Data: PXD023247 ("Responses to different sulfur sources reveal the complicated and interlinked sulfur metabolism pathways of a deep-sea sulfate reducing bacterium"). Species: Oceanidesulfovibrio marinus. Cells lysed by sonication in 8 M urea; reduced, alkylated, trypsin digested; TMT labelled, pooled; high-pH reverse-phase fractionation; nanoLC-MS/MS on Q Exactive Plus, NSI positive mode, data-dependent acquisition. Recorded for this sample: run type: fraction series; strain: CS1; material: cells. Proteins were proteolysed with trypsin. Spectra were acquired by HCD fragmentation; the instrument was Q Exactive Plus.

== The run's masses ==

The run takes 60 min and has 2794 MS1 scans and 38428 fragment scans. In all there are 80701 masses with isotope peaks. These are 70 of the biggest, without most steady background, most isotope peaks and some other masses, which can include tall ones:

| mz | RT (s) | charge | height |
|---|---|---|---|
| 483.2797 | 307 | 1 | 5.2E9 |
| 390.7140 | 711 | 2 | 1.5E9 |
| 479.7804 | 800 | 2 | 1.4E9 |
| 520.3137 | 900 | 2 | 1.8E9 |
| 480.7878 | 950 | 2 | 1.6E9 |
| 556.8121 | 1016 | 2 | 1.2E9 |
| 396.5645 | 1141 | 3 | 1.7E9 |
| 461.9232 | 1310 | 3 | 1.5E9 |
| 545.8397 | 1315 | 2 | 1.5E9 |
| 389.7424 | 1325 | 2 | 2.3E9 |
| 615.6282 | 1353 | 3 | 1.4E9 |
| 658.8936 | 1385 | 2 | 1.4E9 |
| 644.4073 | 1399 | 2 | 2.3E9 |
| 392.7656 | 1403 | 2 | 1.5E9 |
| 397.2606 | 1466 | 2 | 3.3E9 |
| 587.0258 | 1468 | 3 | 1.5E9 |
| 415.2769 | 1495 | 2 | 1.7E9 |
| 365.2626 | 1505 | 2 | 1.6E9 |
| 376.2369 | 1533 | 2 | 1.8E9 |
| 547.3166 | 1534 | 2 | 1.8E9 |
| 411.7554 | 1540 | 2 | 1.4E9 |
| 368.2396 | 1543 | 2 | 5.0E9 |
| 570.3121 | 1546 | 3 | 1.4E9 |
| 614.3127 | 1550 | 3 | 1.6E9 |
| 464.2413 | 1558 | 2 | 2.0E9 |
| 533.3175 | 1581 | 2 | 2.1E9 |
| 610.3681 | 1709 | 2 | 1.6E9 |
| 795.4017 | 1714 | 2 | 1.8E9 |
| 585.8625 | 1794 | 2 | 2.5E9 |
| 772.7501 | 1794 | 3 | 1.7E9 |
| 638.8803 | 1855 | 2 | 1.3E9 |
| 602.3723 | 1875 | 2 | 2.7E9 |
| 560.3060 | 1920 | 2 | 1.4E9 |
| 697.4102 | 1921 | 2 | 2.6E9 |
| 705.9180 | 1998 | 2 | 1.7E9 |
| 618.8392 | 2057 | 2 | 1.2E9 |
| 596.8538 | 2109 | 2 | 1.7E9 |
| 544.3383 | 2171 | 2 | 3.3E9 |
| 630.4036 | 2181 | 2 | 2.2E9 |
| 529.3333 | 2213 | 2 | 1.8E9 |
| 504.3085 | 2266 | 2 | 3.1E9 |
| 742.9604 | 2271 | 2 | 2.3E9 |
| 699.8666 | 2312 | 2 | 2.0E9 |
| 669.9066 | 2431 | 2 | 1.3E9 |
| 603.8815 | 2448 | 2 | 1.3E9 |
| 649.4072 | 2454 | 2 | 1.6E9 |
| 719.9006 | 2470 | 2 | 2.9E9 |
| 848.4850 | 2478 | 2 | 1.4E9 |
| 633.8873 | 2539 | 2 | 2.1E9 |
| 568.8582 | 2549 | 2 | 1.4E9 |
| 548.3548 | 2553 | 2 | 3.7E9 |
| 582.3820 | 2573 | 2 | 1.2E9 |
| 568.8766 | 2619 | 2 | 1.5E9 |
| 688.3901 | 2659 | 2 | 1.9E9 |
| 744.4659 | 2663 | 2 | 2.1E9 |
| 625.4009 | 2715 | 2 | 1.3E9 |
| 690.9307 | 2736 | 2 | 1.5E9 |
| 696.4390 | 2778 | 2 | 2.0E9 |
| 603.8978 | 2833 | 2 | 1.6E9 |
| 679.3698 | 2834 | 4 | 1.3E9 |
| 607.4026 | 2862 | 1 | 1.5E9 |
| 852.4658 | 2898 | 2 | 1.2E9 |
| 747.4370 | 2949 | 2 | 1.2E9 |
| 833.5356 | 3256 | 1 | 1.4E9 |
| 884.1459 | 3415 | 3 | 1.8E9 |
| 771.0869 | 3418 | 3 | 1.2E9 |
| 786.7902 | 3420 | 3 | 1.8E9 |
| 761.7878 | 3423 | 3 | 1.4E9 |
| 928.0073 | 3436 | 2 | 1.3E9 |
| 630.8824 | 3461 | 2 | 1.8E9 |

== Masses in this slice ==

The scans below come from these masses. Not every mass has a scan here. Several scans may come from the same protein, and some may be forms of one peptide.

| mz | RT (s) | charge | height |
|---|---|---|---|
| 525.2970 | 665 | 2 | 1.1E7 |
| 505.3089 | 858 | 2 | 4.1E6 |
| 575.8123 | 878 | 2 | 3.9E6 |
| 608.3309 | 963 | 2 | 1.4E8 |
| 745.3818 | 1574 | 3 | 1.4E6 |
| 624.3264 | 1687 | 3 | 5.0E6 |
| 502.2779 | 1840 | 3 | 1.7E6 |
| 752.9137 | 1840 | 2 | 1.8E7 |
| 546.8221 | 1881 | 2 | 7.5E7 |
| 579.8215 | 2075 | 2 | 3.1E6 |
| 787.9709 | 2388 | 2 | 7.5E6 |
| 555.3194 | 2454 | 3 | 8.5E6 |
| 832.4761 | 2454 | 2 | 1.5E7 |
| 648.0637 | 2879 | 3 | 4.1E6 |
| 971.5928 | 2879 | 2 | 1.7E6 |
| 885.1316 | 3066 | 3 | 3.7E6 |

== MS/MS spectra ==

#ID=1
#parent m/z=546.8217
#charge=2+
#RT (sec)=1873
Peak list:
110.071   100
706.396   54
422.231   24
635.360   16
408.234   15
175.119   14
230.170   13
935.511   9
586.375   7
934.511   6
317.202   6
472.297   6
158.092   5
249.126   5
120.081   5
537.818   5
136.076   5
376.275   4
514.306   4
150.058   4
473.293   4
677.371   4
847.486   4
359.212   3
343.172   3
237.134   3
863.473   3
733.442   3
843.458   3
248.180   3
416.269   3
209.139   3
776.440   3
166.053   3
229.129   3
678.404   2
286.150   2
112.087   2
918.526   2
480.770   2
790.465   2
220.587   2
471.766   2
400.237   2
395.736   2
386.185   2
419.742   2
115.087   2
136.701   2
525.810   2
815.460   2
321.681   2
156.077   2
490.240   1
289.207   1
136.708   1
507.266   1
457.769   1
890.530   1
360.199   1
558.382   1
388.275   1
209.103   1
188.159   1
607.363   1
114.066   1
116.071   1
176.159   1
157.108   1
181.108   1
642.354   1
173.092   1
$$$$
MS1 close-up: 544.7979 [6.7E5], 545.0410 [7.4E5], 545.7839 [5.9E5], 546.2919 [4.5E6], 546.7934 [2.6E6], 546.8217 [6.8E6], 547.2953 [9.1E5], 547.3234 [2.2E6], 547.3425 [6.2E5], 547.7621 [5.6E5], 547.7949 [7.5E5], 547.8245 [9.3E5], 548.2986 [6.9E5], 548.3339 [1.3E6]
Interpretation: (+229.16)-SVGLFGGAR [99%]
Protein: UDP-N-acetylmuramoylalanine--D-glutamate ligase (murD, A0A6P1ZN46)
Ion assignments:
112.087 → imm R-NH3
120.081 → imm F
157.108 → y1-H2O
158.092 → y1-NH3
175.119 → y1
229.129 → y2-NH3
230.170 → cleaved tag
286.150 → y3-NH3
289.207 → a1
317.202 → b1
343.172 → y4-NH3
360.199 → y4
388.275 → a2
416.269 → b2
473.293 → b3
490.240 → y5-NH3
507.266 → y5
537.818 → precursor-H2O++
558.382 → a4
586.375 → b4
677.371 → y7
733.442 → b5
776.440 → y8
790.465 → b6
847.486 → b7
890.530 → a8
918.526 → b8

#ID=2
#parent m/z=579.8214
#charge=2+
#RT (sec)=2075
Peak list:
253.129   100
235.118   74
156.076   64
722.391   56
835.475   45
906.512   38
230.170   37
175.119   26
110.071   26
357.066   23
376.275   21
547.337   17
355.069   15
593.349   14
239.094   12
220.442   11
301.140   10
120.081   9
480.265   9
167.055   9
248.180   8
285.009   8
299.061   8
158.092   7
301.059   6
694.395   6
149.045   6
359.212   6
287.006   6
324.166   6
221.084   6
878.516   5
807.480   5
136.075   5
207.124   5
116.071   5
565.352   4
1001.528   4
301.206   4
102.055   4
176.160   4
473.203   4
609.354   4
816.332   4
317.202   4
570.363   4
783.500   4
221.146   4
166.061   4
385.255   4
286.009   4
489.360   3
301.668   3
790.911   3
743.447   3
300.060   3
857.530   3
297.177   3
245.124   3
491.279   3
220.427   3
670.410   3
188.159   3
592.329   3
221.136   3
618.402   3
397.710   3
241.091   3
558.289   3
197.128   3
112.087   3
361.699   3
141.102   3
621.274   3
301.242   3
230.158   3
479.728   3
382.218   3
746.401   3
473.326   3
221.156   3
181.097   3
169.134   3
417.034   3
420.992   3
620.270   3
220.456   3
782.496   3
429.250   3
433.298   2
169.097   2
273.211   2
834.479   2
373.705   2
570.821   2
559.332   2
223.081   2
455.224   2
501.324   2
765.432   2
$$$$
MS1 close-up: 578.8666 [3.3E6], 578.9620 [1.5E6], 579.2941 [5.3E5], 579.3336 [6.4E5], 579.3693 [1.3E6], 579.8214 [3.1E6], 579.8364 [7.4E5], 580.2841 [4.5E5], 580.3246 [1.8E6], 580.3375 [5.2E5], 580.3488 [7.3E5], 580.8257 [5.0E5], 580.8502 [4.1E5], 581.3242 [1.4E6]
Interpretation: (+229.16)-SYLELAPH [99%]
Protein: histidine kinase (prsK, A0A6P1ZAJ3)
Ion assignments:
102.055 → imm E
110.071 → imm H
136.075 → imm Y
141.102 → AP-CO internal
156.076 → y1
169.097 → AP internal
230.170 → cleaved tag
235.118 → y2-H2O
253.129 → y2
317.202 → b1
324.166 → y3
480.265 → b2
565.352 → a3
570.821 → precursor-H2O++
593.349 → b3
694.395 → a4
722.391 → b4
807.480 → a5
835.475 → b5
878.516 → a6
906.512 → b6

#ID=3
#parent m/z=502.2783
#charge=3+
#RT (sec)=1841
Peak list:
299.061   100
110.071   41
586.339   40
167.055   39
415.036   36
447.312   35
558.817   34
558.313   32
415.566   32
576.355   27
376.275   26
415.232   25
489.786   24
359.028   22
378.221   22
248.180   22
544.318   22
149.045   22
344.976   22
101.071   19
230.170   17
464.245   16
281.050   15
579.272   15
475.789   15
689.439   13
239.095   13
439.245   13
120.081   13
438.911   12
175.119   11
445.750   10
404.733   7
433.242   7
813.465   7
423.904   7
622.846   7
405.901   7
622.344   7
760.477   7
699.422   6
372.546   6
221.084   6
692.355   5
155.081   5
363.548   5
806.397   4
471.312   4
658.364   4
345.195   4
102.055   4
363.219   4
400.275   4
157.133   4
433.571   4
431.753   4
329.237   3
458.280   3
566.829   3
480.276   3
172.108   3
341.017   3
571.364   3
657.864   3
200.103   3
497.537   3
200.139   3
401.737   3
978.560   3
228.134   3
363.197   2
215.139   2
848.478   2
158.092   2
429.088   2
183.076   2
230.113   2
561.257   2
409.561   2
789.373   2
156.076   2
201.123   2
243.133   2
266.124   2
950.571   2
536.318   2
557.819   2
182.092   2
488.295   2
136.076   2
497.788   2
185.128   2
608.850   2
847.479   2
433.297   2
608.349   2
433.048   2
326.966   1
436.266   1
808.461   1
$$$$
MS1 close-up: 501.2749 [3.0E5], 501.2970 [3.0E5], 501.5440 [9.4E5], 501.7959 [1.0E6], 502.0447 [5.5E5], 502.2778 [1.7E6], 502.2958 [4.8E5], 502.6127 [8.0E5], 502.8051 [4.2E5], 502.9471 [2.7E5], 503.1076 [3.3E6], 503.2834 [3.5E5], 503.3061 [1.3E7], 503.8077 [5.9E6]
Interpretation: (+229.16)-VAADINLDTSTR [90%]
Protein: AsmA family protein (E8L03_19130, A0ABX6NL10)
Ion assignments:
158.092 → y1-NH3
175.119 → y1
230.170 → cleaved tag
329.237 → b1
363.197 → y3
400.275 → b2
464.245 → y4
471.312 → b3
561.257 → y5-H2O
579.272 → y5
586.339 → b4
692.355 → y6
699.422 → b5
789.373 → y7-NH3
806.397 → y7
813.465 → b6

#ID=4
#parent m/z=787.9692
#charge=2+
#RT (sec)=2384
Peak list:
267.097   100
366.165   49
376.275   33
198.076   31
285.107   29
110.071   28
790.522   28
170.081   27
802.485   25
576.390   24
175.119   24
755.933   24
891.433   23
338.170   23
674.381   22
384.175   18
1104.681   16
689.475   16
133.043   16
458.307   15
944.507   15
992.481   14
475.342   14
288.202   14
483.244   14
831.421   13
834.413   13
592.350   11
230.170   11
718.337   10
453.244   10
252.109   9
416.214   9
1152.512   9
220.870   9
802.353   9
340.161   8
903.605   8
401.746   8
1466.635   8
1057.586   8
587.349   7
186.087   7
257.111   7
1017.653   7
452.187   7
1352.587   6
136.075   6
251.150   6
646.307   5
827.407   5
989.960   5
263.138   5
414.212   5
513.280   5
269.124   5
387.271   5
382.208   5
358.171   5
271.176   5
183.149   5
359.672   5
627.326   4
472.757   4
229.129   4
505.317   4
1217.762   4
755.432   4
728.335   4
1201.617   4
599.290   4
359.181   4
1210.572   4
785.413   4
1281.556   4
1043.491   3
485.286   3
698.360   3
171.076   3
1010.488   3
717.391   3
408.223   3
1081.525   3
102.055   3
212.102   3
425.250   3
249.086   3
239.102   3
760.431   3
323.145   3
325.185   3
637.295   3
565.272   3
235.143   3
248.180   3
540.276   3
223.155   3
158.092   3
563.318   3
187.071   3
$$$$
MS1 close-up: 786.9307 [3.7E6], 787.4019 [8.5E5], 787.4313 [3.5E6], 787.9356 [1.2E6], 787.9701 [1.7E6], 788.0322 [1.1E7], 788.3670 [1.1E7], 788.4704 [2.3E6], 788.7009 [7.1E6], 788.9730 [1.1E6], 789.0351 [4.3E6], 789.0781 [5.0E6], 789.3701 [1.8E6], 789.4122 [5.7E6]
Interpretation: AGGATLSNLTLTVK(+229.16) [99%]
Protein: AsmA family protein (E8L03_19130, A0ABX6NL10)
Ion assignments:
158.092 → a3
186.087 → b3
230.170 → cleaved tag
340.161 → b5-H2O
358.171 → b5
376.275 → y1
453.244 → b6-H2O
475.342 → y2
540.276 → b7-H2O
576.390 → y3
689.475 → y4
785.413 → b9
790.522 → y5
903.605 → y6
1017.653 → y7
1104.681 → y8
1217.762 → y9

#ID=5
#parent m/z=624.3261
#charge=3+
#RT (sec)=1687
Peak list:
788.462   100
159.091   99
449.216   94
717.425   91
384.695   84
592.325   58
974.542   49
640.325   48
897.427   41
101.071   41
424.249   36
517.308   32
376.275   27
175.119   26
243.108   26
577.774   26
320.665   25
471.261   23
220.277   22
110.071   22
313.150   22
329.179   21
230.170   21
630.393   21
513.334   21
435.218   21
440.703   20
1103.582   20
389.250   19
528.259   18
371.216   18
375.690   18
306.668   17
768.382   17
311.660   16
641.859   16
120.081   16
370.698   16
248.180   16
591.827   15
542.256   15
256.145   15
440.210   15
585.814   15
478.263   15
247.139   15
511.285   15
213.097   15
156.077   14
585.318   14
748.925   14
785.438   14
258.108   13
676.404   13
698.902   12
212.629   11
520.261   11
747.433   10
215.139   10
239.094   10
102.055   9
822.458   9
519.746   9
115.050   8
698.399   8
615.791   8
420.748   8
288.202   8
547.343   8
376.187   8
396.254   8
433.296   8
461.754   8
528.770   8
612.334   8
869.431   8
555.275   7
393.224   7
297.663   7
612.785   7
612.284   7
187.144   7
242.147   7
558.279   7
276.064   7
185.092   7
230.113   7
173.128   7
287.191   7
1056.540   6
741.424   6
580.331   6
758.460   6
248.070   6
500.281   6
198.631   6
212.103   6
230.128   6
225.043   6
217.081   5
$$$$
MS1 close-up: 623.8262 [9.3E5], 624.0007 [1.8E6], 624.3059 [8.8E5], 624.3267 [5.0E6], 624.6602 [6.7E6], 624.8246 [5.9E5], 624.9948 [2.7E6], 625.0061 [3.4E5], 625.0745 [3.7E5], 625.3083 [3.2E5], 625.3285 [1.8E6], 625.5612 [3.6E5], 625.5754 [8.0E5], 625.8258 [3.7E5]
Interpretation: (+229.16)-GHSEQEWASLQTIR [99%]
Protein: Universal stress protein (DQK91_17835, A0A6P1ZDL4)
Ion assignments:
101.071 → imm Q
102.055 → imm E
110.071 → imm H
159.091 → imm W
175.119 → y1
187.144 → TI-CO internal
212.103 → QT-H2O internal
212.629 → b2++
215.139 → TI internal
217.081 → SE internal
230.113 → QT internal
230.170 → cleaved tag
242.147 → LQ internal
247.139 → b3-H2O++
256.145 → b3++
258.108 → EQ internal
287.191 → b1
288.202 → y2
311.660 → b4-H2O++
320.665 → b4++
329.179 → SLQ internal
375.690 → b5-H2O++
384.695 → b5++
389.250 → y3
396.254 → a2
424.249 → b2
440.210 → b6-H2O++
440.703 → b6-NH3++
449.216 → b6++
500.281 → y4-NH3
511.285 → b3
517.308 → y4
542.256 → b7++
577.774 → b8++
612.284 → b9-H2O++
612.785 → b9-H2O++ M+1
630.393 → y5
640.325 → b4
717.425 → y6
768.382 → b5
788.462 → y7
869.431 → a6
897.427 → b6
974.542 → y8
1103.582 → y9

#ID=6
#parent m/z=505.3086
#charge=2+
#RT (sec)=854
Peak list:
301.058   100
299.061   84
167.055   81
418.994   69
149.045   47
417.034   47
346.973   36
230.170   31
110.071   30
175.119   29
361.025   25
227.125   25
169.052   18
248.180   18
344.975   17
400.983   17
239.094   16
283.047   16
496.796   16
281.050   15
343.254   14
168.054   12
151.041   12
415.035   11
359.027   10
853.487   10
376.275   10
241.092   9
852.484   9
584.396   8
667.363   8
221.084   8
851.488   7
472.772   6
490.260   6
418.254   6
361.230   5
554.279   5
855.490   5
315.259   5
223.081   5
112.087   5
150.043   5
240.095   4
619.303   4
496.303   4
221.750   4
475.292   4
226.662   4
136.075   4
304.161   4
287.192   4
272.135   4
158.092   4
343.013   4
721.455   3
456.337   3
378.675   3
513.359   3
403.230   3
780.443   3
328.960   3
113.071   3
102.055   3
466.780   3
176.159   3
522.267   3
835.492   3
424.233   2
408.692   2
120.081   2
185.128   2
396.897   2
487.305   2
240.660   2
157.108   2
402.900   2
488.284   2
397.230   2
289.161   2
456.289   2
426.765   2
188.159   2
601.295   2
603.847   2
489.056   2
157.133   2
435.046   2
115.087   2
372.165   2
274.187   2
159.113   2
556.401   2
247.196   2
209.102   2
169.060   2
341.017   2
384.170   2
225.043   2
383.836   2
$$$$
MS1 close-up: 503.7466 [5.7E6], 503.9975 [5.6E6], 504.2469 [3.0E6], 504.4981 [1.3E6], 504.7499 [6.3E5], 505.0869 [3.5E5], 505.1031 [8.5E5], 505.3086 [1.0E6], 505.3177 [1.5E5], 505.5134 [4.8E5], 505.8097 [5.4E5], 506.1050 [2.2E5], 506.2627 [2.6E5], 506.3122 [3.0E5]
Interpretation: (+229.16)-LLGAHNR [65%]
Protein: UDP-N-acetylmuramoylalanine--D-glutamate ligase (murD, A0A6P1ZN46), if the peptide is right
Ion assignments:
110.071 → imm H
112.087 → imm R-NH3
157.108 → y1-H2O
158.092 → y1-NH3
175.119 → y1
230.170 → cleaved tag
272.135 → y2-NH3
289.161 → y2
315.259 → a1
343.254 → b1
361.230 → b5++
418.254 → b6++
456.337 → b2
496.303 → precursor-H2O++
496.796 → precursor-NH3++
513.359 → b3
554.279 → y5
556.401 → a4
584.396 → b4
667.363 → y6
721.455 → b5
835.492 → b6

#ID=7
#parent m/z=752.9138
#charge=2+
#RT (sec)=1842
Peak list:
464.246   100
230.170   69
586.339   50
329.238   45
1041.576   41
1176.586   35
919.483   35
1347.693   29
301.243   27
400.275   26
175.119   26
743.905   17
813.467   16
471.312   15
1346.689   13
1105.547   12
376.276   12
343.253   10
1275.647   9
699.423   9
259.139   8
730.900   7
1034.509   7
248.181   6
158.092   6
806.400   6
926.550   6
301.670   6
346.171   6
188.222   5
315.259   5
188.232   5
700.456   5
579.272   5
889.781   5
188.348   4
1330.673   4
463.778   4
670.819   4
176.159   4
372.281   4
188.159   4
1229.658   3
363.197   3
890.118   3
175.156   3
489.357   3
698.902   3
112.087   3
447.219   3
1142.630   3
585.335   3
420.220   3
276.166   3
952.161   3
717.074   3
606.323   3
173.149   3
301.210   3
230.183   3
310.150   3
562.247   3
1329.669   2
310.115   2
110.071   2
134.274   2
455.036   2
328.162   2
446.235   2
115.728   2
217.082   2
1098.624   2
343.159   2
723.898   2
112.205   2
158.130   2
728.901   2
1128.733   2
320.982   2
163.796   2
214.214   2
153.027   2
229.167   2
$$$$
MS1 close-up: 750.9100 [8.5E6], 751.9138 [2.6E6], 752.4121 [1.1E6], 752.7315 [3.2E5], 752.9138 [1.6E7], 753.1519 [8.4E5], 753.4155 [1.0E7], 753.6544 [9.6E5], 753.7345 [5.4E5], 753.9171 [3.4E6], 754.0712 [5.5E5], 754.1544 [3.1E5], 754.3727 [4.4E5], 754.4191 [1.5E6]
Same neutral mass as scan 3, in a different charge state and at about the same time. Shared peaks include scan 3's b4, b5, b6, y1, y3, y4, y5 and y7.
Interpretation: (+229.16)-VAADINLDTSTR [99%]
Protein: AsmA family protein (E8L03_19130, A0ABX6NL10)
Ion assignments:
112.087 → imm R-NH3
158.092 → y1-NH3
175.119 → y1
217.082 → DT internal
230.170 → cleaved tag
259.139 → y2-NH3
276.166 → y2
301.243 → a1
329.238 → b1
343.159 → DIN internal
346.171 → y3-NH3
363.197 → y3
372.281 → a2
400.275 → b2
446.235 → y4-H2O
447.219 → y4-NH3
464.246 → y4
471.312 → b3
562.247 → y5-NH3
579.272 → y5
586.339 → b4
699.423 → b5
743.905 → precursor-H2O++
806.400 → y7
813.467 → b6
919.483 → y8
926.550 → b7
1034.509 → y9
1041.576 → b8
1105.547 → y10
1142.630 → b9
1176.586 → y11
1229.658 → b10

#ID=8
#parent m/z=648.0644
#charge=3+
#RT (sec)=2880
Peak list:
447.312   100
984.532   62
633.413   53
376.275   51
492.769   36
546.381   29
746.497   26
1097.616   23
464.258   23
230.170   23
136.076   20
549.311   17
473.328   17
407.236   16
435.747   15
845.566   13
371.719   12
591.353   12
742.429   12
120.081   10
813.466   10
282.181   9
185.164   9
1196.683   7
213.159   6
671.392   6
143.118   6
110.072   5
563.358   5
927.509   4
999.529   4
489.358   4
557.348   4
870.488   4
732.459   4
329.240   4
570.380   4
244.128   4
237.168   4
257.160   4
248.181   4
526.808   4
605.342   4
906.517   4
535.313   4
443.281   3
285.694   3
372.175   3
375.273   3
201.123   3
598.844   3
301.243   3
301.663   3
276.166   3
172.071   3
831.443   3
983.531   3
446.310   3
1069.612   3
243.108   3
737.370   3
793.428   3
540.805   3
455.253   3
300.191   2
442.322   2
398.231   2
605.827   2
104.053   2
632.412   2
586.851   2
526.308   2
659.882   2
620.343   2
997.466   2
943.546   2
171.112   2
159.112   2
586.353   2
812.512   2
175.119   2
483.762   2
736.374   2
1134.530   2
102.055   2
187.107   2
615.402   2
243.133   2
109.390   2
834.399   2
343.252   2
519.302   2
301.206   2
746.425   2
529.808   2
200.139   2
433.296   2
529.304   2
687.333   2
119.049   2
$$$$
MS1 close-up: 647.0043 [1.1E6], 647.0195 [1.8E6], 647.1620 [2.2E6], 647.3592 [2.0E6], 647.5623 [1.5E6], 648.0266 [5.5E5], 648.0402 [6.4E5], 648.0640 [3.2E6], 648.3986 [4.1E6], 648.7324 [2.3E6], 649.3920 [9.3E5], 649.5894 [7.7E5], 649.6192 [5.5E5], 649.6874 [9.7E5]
Interpretation: (+229.16)-LVDNAAGGGIVLSVAK(+229.16) [99%]
Protein: Uncharacterized protein (DQK91_20435, A0A6P1ZC89)
Ion assignments:
143.118 → GI-CO internal
159.112 → SV-CO internal
171.112 → GI internal
172.071 → GGG internal
185.164 → IV-CO internal
187.107 → SV internal
201.123 → LS internal
213.159 → IV internal
230.170 → cleaved tag
243.108 → AGGG internal
282.181 → VLS-H2O internal
300.191 → VLS internal
343.252 → b1
376.275 → y1
442.322 → b2
447.312 → y2
546.381 → y3
557.348 → b3
615.402 → y4-H2O
633.413 → y4
671.392 → b4
742.429 → b5
746.497 → y5
813.466 → b6
845.566 → y6
870.488 → b7
927.509 → b8
984.532 → b9
1097.616 → b10
1196.683 → b11

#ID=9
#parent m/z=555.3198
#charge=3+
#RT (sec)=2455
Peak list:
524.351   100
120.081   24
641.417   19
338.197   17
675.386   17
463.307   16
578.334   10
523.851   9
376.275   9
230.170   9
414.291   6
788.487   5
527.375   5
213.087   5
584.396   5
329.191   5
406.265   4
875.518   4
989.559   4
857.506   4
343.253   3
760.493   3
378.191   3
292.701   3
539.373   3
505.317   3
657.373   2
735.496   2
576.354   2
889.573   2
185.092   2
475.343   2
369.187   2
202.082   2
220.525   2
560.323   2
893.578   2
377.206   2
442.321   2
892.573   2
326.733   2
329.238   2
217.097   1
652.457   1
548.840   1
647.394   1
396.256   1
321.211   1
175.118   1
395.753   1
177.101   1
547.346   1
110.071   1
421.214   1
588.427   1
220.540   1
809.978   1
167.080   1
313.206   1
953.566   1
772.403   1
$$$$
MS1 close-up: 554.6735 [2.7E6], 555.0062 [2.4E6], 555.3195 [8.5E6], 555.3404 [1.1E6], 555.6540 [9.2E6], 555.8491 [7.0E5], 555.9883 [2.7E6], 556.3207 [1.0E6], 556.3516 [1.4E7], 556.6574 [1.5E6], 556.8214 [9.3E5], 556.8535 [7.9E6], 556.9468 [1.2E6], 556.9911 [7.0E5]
Interpretation: (+229.16)-LALGGFSNPDSK(+229.16) [99%]
Protein: Alpha/beta hydrolase (E8L03_11185, A0ABX6NFR5)
Ion assignments:
120.081 → imm F
185.092 → PD-CO internal
202.082 → SN internal
213.087 → PD internal
230.170 → cleaved tag
329.191 → y4-H2O++
338.197 → y4++
343.253 → b1
376.275 → y1
414.291 → b2
463.307 → y2
527.375 → b3
560.323 → y3-H2O
578.334 → y3
584.396 → b4
641.417 → b5
657.373 → y4-H2O
675.386 → y4
760.493 → a6
772.403 → y5-NH3
788.487 → b6
857.506 → b7-H2O
875.518 → b7
989.559 → b8

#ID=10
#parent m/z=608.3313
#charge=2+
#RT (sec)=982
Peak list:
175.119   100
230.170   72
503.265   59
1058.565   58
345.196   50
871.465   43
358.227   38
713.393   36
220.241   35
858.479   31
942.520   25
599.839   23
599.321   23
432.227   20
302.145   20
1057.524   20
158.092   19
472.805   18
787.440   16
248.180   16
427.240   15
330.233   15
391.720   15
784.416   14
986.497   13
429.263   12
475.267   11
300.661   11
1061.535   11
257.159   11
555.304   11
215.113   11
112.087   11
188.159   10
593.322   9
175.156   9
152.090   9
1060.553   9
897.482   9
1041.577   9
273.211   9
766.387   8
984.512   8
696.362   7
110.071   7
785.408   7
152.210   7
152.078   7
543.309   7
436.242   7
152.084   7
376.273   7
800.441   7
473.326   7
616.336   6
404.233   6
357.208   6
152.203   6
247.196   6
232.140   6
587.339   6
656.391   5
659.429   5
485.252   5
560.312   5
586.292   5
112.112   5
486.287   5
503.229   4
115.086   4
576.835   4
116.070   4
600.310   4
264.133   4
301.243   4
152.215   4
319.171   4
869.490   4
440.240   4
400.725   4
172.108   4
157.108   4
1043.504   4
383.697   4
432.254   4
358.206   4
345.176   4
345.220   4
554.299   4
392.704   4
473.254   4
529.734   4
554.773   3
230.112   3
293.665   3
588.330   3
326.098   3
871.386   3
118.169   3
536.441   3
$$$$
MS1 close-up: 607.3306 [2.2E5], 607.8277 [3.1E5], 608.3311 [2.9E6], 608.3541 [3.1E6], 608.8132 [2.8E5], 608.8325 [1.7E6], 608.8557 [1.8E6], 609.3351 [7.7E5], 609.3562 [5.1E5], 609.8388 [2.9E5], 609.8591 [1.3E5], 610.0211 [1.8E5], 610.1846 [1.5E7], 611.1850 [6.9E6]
Interpretation: (+229.16)-DSAPPSLSGR [99%]
Protein: AsmA family protein (E8L03_19130, A0ABX6NL10)
Ion assignments:
112.087 → imm R-NH3
157.108 → y1-H2O
158.092 → y1-NH3
175.119 → y1
215.113 → y2-NH3
230.170 → cleaved tag
232.140 → y2
302.145 → y3-NH3
319.171 → y3
345.176 → SLSG internal
345.196 → b1
357.208 → y7++
404.233 → a2
432.227 → b2
432.254 → y4
436.242 → y9++
475.267 → a3
485.252 → b3-H2O
503.265 → b3
599.321 → precursor-H2O++
600.310 → b4
616.336 → y6
696.362 → y7-NH3
713.393 → y7
766.387 → b6-H2O
784.416 → b6
869.490 → a7
871.465 → y9
897.482 → b7
984.512 → b8

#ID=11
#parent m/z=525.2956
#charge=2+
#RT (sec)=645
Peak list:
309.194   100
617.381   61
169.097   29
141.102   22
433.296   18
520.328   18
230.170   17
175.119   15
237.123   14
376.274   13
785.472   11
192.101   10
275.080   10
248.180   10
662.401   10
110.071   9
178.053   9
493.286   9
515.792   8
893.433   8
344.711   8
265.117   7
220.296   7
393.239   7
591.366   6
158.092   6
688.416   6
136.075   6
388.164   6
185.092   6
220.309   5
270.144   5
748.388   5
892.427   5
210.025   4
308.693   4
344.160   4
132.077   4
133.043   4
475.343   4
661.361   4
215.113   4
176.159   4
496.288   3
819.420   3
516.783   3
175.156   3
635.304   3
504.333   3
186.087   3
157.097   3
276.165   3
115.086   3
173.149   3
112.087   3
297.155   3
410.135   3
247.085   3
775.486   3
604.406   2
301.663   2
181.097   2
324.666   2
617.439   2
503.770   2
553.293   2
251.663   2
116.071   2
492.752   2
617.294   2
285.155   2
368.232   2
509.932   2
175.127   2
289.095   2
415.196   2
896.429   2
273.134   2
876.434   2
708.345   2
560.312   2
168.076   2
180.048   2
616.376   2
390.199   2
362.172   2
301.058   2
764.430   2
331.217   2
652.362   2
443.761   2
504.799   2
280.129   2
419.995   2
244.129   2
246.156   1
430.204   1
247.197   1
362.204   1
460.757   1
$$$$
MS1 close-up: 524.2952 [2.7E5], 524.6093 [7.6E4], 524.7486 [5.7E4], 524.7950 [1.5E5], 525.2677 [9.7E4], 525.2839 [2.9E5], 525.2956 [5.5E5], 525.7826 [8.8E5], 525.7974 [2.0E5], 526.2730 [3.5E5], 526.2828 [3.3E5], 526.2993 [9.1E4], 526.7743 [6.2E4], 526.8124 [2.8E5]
Interpretation: YTPAPSGK(+229.16) [99%]
Protein: AsmA family protein (E8L03_19130, A0ABX6NL10)
Ion assignments:
136.075 → imm Y
141.102 → PA-CO internal
157.097 → PS-CO internal
169.097 → PA internal
185.092 → PS internal
230.170 → cleaved tag
237.123 → a2
265.117 → b2
270.144 → TPA internal
309.194 → y4++
344.160 → b3-H2O
344.711 → y5++
362.172 → b3
376.274 → y1
393.239 → y6++
415.196 → b4-H2O
433.296 → y2
443.761 → y7++
516.783 → precursor-NH3++
520.328 → y3
617.294 → b6
617.381 → y4
688.416 → y5
785.472 → y6

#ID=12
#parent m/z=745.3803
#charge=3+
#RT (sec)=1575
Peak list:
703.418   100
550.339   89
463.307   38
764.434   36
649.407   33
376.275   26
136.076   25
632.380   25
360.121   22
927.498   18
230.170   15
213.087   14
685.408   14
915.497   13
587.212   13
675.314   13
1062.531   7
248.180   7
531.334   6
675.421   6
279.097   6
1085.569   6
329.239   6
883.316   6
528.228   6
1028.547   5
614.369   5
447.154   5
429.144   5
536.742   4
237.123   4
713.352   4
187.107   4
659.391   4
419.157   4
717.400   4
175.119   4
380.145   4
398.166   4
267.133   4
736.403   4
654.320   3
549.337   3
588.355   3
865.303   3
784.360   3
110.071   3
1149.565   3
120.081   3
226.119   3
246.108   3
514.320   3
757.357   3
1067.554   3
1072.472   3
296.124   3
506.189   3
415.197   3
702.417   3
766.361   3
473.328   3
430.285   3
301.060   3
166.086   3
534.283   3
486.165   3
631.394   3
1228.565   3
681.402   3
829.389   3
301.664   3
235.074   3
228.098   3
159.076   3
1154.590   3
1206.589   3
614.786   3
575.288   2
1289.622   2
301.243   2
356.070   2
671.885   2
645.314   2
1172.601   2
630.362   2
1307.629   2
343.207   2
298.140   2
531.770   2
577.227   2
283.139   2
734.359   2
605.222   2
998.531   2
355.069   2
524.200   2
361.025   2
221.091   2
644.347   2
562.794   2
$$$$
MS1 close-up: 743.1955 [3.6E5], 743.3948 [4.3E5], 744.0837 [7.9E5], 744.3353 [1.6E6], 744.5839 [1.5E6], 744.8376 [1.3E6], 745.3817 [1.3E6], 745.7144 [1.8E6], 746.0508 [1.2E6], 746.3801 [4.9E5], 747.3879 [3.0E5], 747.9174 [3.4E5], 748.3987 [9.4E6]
Interpretation: (+229.16)-VTTTAPDM(+15.99)SGTYDVSSK(+229.16) [99%]
Protein: AsmA family protein (E8L03_19130, A0ABX6NL10)
Ion assignments:
136.076 → imm Y
159.076 → GT internal
187.107 → VS internal
213.087 → PD internal
228.098 → SGT-H2O internal
230.170 → cleaved tag
235.074 → M(+15.99)S internal
246.108 → SGT internal
279.097 → YD internal
301.243 → a1
329.239 → b1
360.121 → PDM(+15.99) internal
376.275 → y1
380.145 → TYD internal
430.285 → b2
447.154 → PDM(+15.99)S internal
463.307 → y2
531.334 → b3
534.283 → y8-H2O++
550.339 → y3
605.222 → PDM(+15.99)SGT internal
614.369 → b4-H2O
631.394 → y4-H2O
632.380 → b4
649.407 → y4
675.421 → a5
685.408 → b5-H2O
703.418 → b5
734.359 → y12-CH4SO++
757.357 → y12-H2O++
764.434 → y5
766.361 → y12++
915.497 → b7
927.498 → y6
998.531 → b8-CH4SO
1028.547 → y7
1062.531 → b8
1067.554 → y8-H2O
1085.569 → y8
1149.565 → b9
1154.590 → y9-H2O
1172.601 → y9
1206.589 → b10
1289.622 → b11-H2O
1307.629 → b11

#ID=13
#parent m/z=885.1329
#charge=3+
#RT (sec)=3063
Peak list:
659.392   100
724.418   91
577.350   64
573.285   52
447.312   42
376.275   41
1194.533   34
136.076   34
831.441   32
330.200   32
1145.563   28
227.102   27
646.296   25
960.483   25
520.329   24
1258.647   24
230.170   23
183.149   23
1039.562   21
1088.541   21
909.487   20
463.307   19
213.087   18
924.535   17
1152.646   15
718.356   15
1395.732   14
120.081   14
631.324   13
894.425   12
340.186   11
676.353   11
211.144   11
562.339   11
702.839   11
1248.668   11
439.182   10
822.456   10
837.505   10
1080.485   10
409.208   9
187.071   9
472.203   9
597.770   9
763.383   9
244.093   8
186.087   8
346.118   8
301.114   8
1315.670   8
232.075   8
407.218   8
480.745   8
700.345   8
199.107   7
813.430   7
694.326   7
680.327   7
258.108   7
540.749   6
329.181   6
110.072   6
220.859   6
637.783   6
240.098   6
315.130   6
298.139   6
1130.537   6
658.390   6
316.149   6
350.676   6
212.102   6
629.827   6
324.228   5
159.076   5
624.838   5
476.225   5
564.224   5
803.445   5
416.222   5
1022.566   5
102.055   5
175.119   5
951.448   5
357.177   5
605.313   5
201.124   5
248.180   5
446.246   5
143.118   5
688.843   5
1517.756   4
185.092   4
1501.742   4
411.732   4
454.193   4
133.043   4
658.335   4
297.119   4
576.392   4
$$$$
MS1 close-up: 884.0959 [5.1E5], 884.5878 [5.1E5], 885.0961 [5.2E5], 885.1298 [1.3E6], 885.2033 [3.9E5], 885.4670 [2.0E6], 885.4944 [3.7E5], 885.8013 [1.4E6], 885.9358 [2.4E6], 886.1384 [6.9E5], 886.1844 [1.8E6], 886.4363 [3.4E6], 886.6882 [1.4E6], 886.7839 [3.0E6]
Interpretation: (+229.16)-SEGQSIEQGIGN(+0.98)ALDSIFGGSK(+229.16) [80%]; else (+229.16)-SEGQSIEQGIGNALDSIFGGSK(+229.16) isolated at M+1 [10%]
The 1 Da shift has two readings: isotope or deamidation.
Protein: AsmA family protein (E8L03_19130, A0ABX6NL10)
Ion assignments, taking the likeliest candidate:
102.055 → imm E
120.081 → imm F
230.170 → cleaved tag
244.093 → GN(+0.98)A internal
297.119 → EGQ-H2O internal
298.139 → LDS-H2O internal
315.130 → EGQ internal
316.149 → LDS internal
329.181 → QSI internal
357.177 → IGN(+0.98)A internal
376.275 → y1
446.246 → b2
463.307 → y2
520.329 → y3
577.350 → y4
631.324 → b4
700.345 → b5-H2O
718.356 → b5
724.418 → y5
803.445 → a6
813.430 → b6-H2O
831.441 → b6
837.505 → y6
924.535 → y7
960.483 → b7
1039.562 → y8
1088.541 → b8
1145.563 → b9
1152.646 → y9
1258.647 → b10
1315.670 → b11
1395.732 → y12
1501.742 → b13

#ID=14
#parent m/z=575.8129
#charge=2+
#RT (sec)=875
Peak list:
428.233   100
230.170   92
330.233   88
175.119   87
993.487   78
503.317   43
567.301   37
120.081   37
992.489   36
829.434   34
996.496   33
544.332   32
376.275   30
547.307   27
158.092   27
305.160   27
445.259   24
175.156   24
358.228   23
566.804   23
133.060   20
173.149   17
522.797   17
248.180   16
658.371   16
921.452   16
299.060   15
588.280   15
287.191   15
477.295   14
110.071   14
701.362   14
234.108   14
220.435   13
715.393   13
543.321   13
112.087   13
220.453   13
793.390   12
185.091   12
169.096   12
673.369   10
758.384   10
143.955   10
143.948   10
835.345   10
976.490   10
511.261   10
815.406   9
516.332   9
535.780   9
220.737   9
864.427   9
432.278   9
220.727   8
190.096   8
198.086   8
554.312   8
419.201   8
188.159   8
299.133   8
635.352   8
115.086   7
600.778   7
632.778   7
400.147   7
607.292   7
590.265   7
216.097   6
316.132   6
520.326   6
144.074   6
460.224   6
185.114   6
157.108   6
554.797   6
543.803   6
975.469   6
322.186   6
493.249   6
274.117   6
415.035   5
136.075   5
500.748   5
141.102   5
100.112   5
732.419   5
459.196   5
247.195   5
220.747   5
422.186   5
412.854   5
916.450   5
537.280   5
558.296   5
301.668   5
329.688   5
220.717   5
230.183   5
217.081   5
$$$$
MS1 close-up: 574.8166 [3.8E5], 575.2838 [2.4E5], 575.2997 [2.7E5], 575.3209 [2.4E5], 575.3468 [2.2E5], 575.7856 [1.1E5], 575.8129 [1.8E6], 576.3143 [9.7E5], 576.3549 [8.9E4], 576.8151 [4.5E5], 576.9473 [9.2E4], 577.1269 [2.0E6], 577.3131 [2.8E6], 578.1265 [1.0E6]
Interpretation: (+229.16)-GASVNGNFR [99%]
Protein: AsmA family protein (E8L03_19130, A0ABX6NL10)
Ion assignments:
112.087 → imm R-NH3
120.081 → imm F
157.108 → y1-H2O
158.092 → y1-NH3
175.119 → y1
230.170 → cleaved tag
287.191 → b1
305.160 → y2-NH3
322.186 → y2
330.233 → a2
358.228 → b2
419.201 → y3-NH3
445.259 → b3
493.249 → y4
516.332 → a4
544.332 → b4
566.804 → precursor-H2O++
567.301 → precursor-NH3++
590.265 → y5-NH3
607.292 → y5
658.371 → b5
715.393 → b6
793.390 → y7
829.434 → b7
864.427 → y8
976.490 → b8

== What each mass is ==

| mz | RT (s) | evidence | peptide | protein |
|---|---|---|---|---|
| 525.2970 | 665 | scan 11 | YTPAPSGK(+229.16) | AsmA family protein (A0ABX6NL10) |
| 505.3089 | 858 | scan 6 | (+229.16)-LLGAHNR (uncertain) | murD, if the peptide is right |
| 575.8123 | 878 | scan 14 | (+229.16)-GASVNGNFR | AsmA family protein (A0ABX6NL10) |
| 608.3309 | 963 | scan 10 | (+229.16)-DSAPPSLSGR | AsmA family protein (A0ABX6NL10) |
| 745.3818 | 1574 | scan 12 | (+229.16)-VTTTAPDM(+15.99)SGTYDVSSK(+229.16) | AsmA family protein (A0ABX6NL10) |
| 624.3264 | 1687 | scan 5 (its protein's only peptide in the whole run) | (+229.16)-GHSEQEWASLQTIR | Universal stress protein (A0A6P1ZDL4) (rests on one peptide) |
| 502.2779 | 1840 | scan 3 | (+229.16)-VAADINLDTSTR | AsmA family protein (A0ABX6NL10) |
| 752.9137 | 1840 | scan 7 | (+229.16)-VAADINLDTSTR | AsmA family protein (A0ABX6NL10) |
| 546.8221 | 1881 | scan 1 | (+229.16)-SVGLFGGAR | murD |
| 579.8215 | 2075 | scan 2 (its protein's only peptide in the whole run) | (+229.16)-SYLELAPH | prsK (rests on one peptide) |
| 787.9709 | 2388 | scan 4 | AGGATLSNLTLTVK(+229.16) | AsmA family protein (A0ABX6NL10) |
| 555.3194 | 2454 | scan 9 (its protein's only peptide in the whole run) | (+229.16)-LALGGFSNPDSK(+229.16) | Alpha/beta hydrolase (A0ABX6NFR5) (rests on one peptide) |
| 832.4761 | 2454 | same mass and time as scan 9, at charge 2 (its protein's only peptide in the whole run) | (+229.16)-LALGGFSNPDSK(+229.16) | Alpha/beta hydrolase (A0ABX6NFR5) (rests on one peptide) |
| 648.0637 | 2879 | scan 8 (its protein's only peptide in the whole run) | (+229.16)-LVDNAAGGGIVLSVAK(+229.16) | Uncharacterized protein (A0A6P1ZC89) (rests on one peptide) |
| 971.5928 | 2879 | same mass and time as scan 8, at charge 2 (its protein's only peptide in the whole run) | (+229.16)-LVDNAAGGGIVLSVAK(+229.16) | Uncharacterized protein (A0A6P1ZC89) (rests on one peptide) |
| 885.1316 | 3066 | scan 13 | (+229.16)-SEGQSIEQGIGN(+0.98)ALDSIFGGSK(+229.16) (uncertain) | AsmA family protein (A0ABX6NL10) |

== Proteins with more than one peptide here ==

- Scans 3, 4, 7, 10, 11, 12, 13 and 14: 7 peptides of AsmA family protein (E8L03_19130, A0ABX6NL10). These scans cover residues 216-232, 267-278, 291-299, 381-390, 401-408, 444-457 and 722-743 of its 744 residues.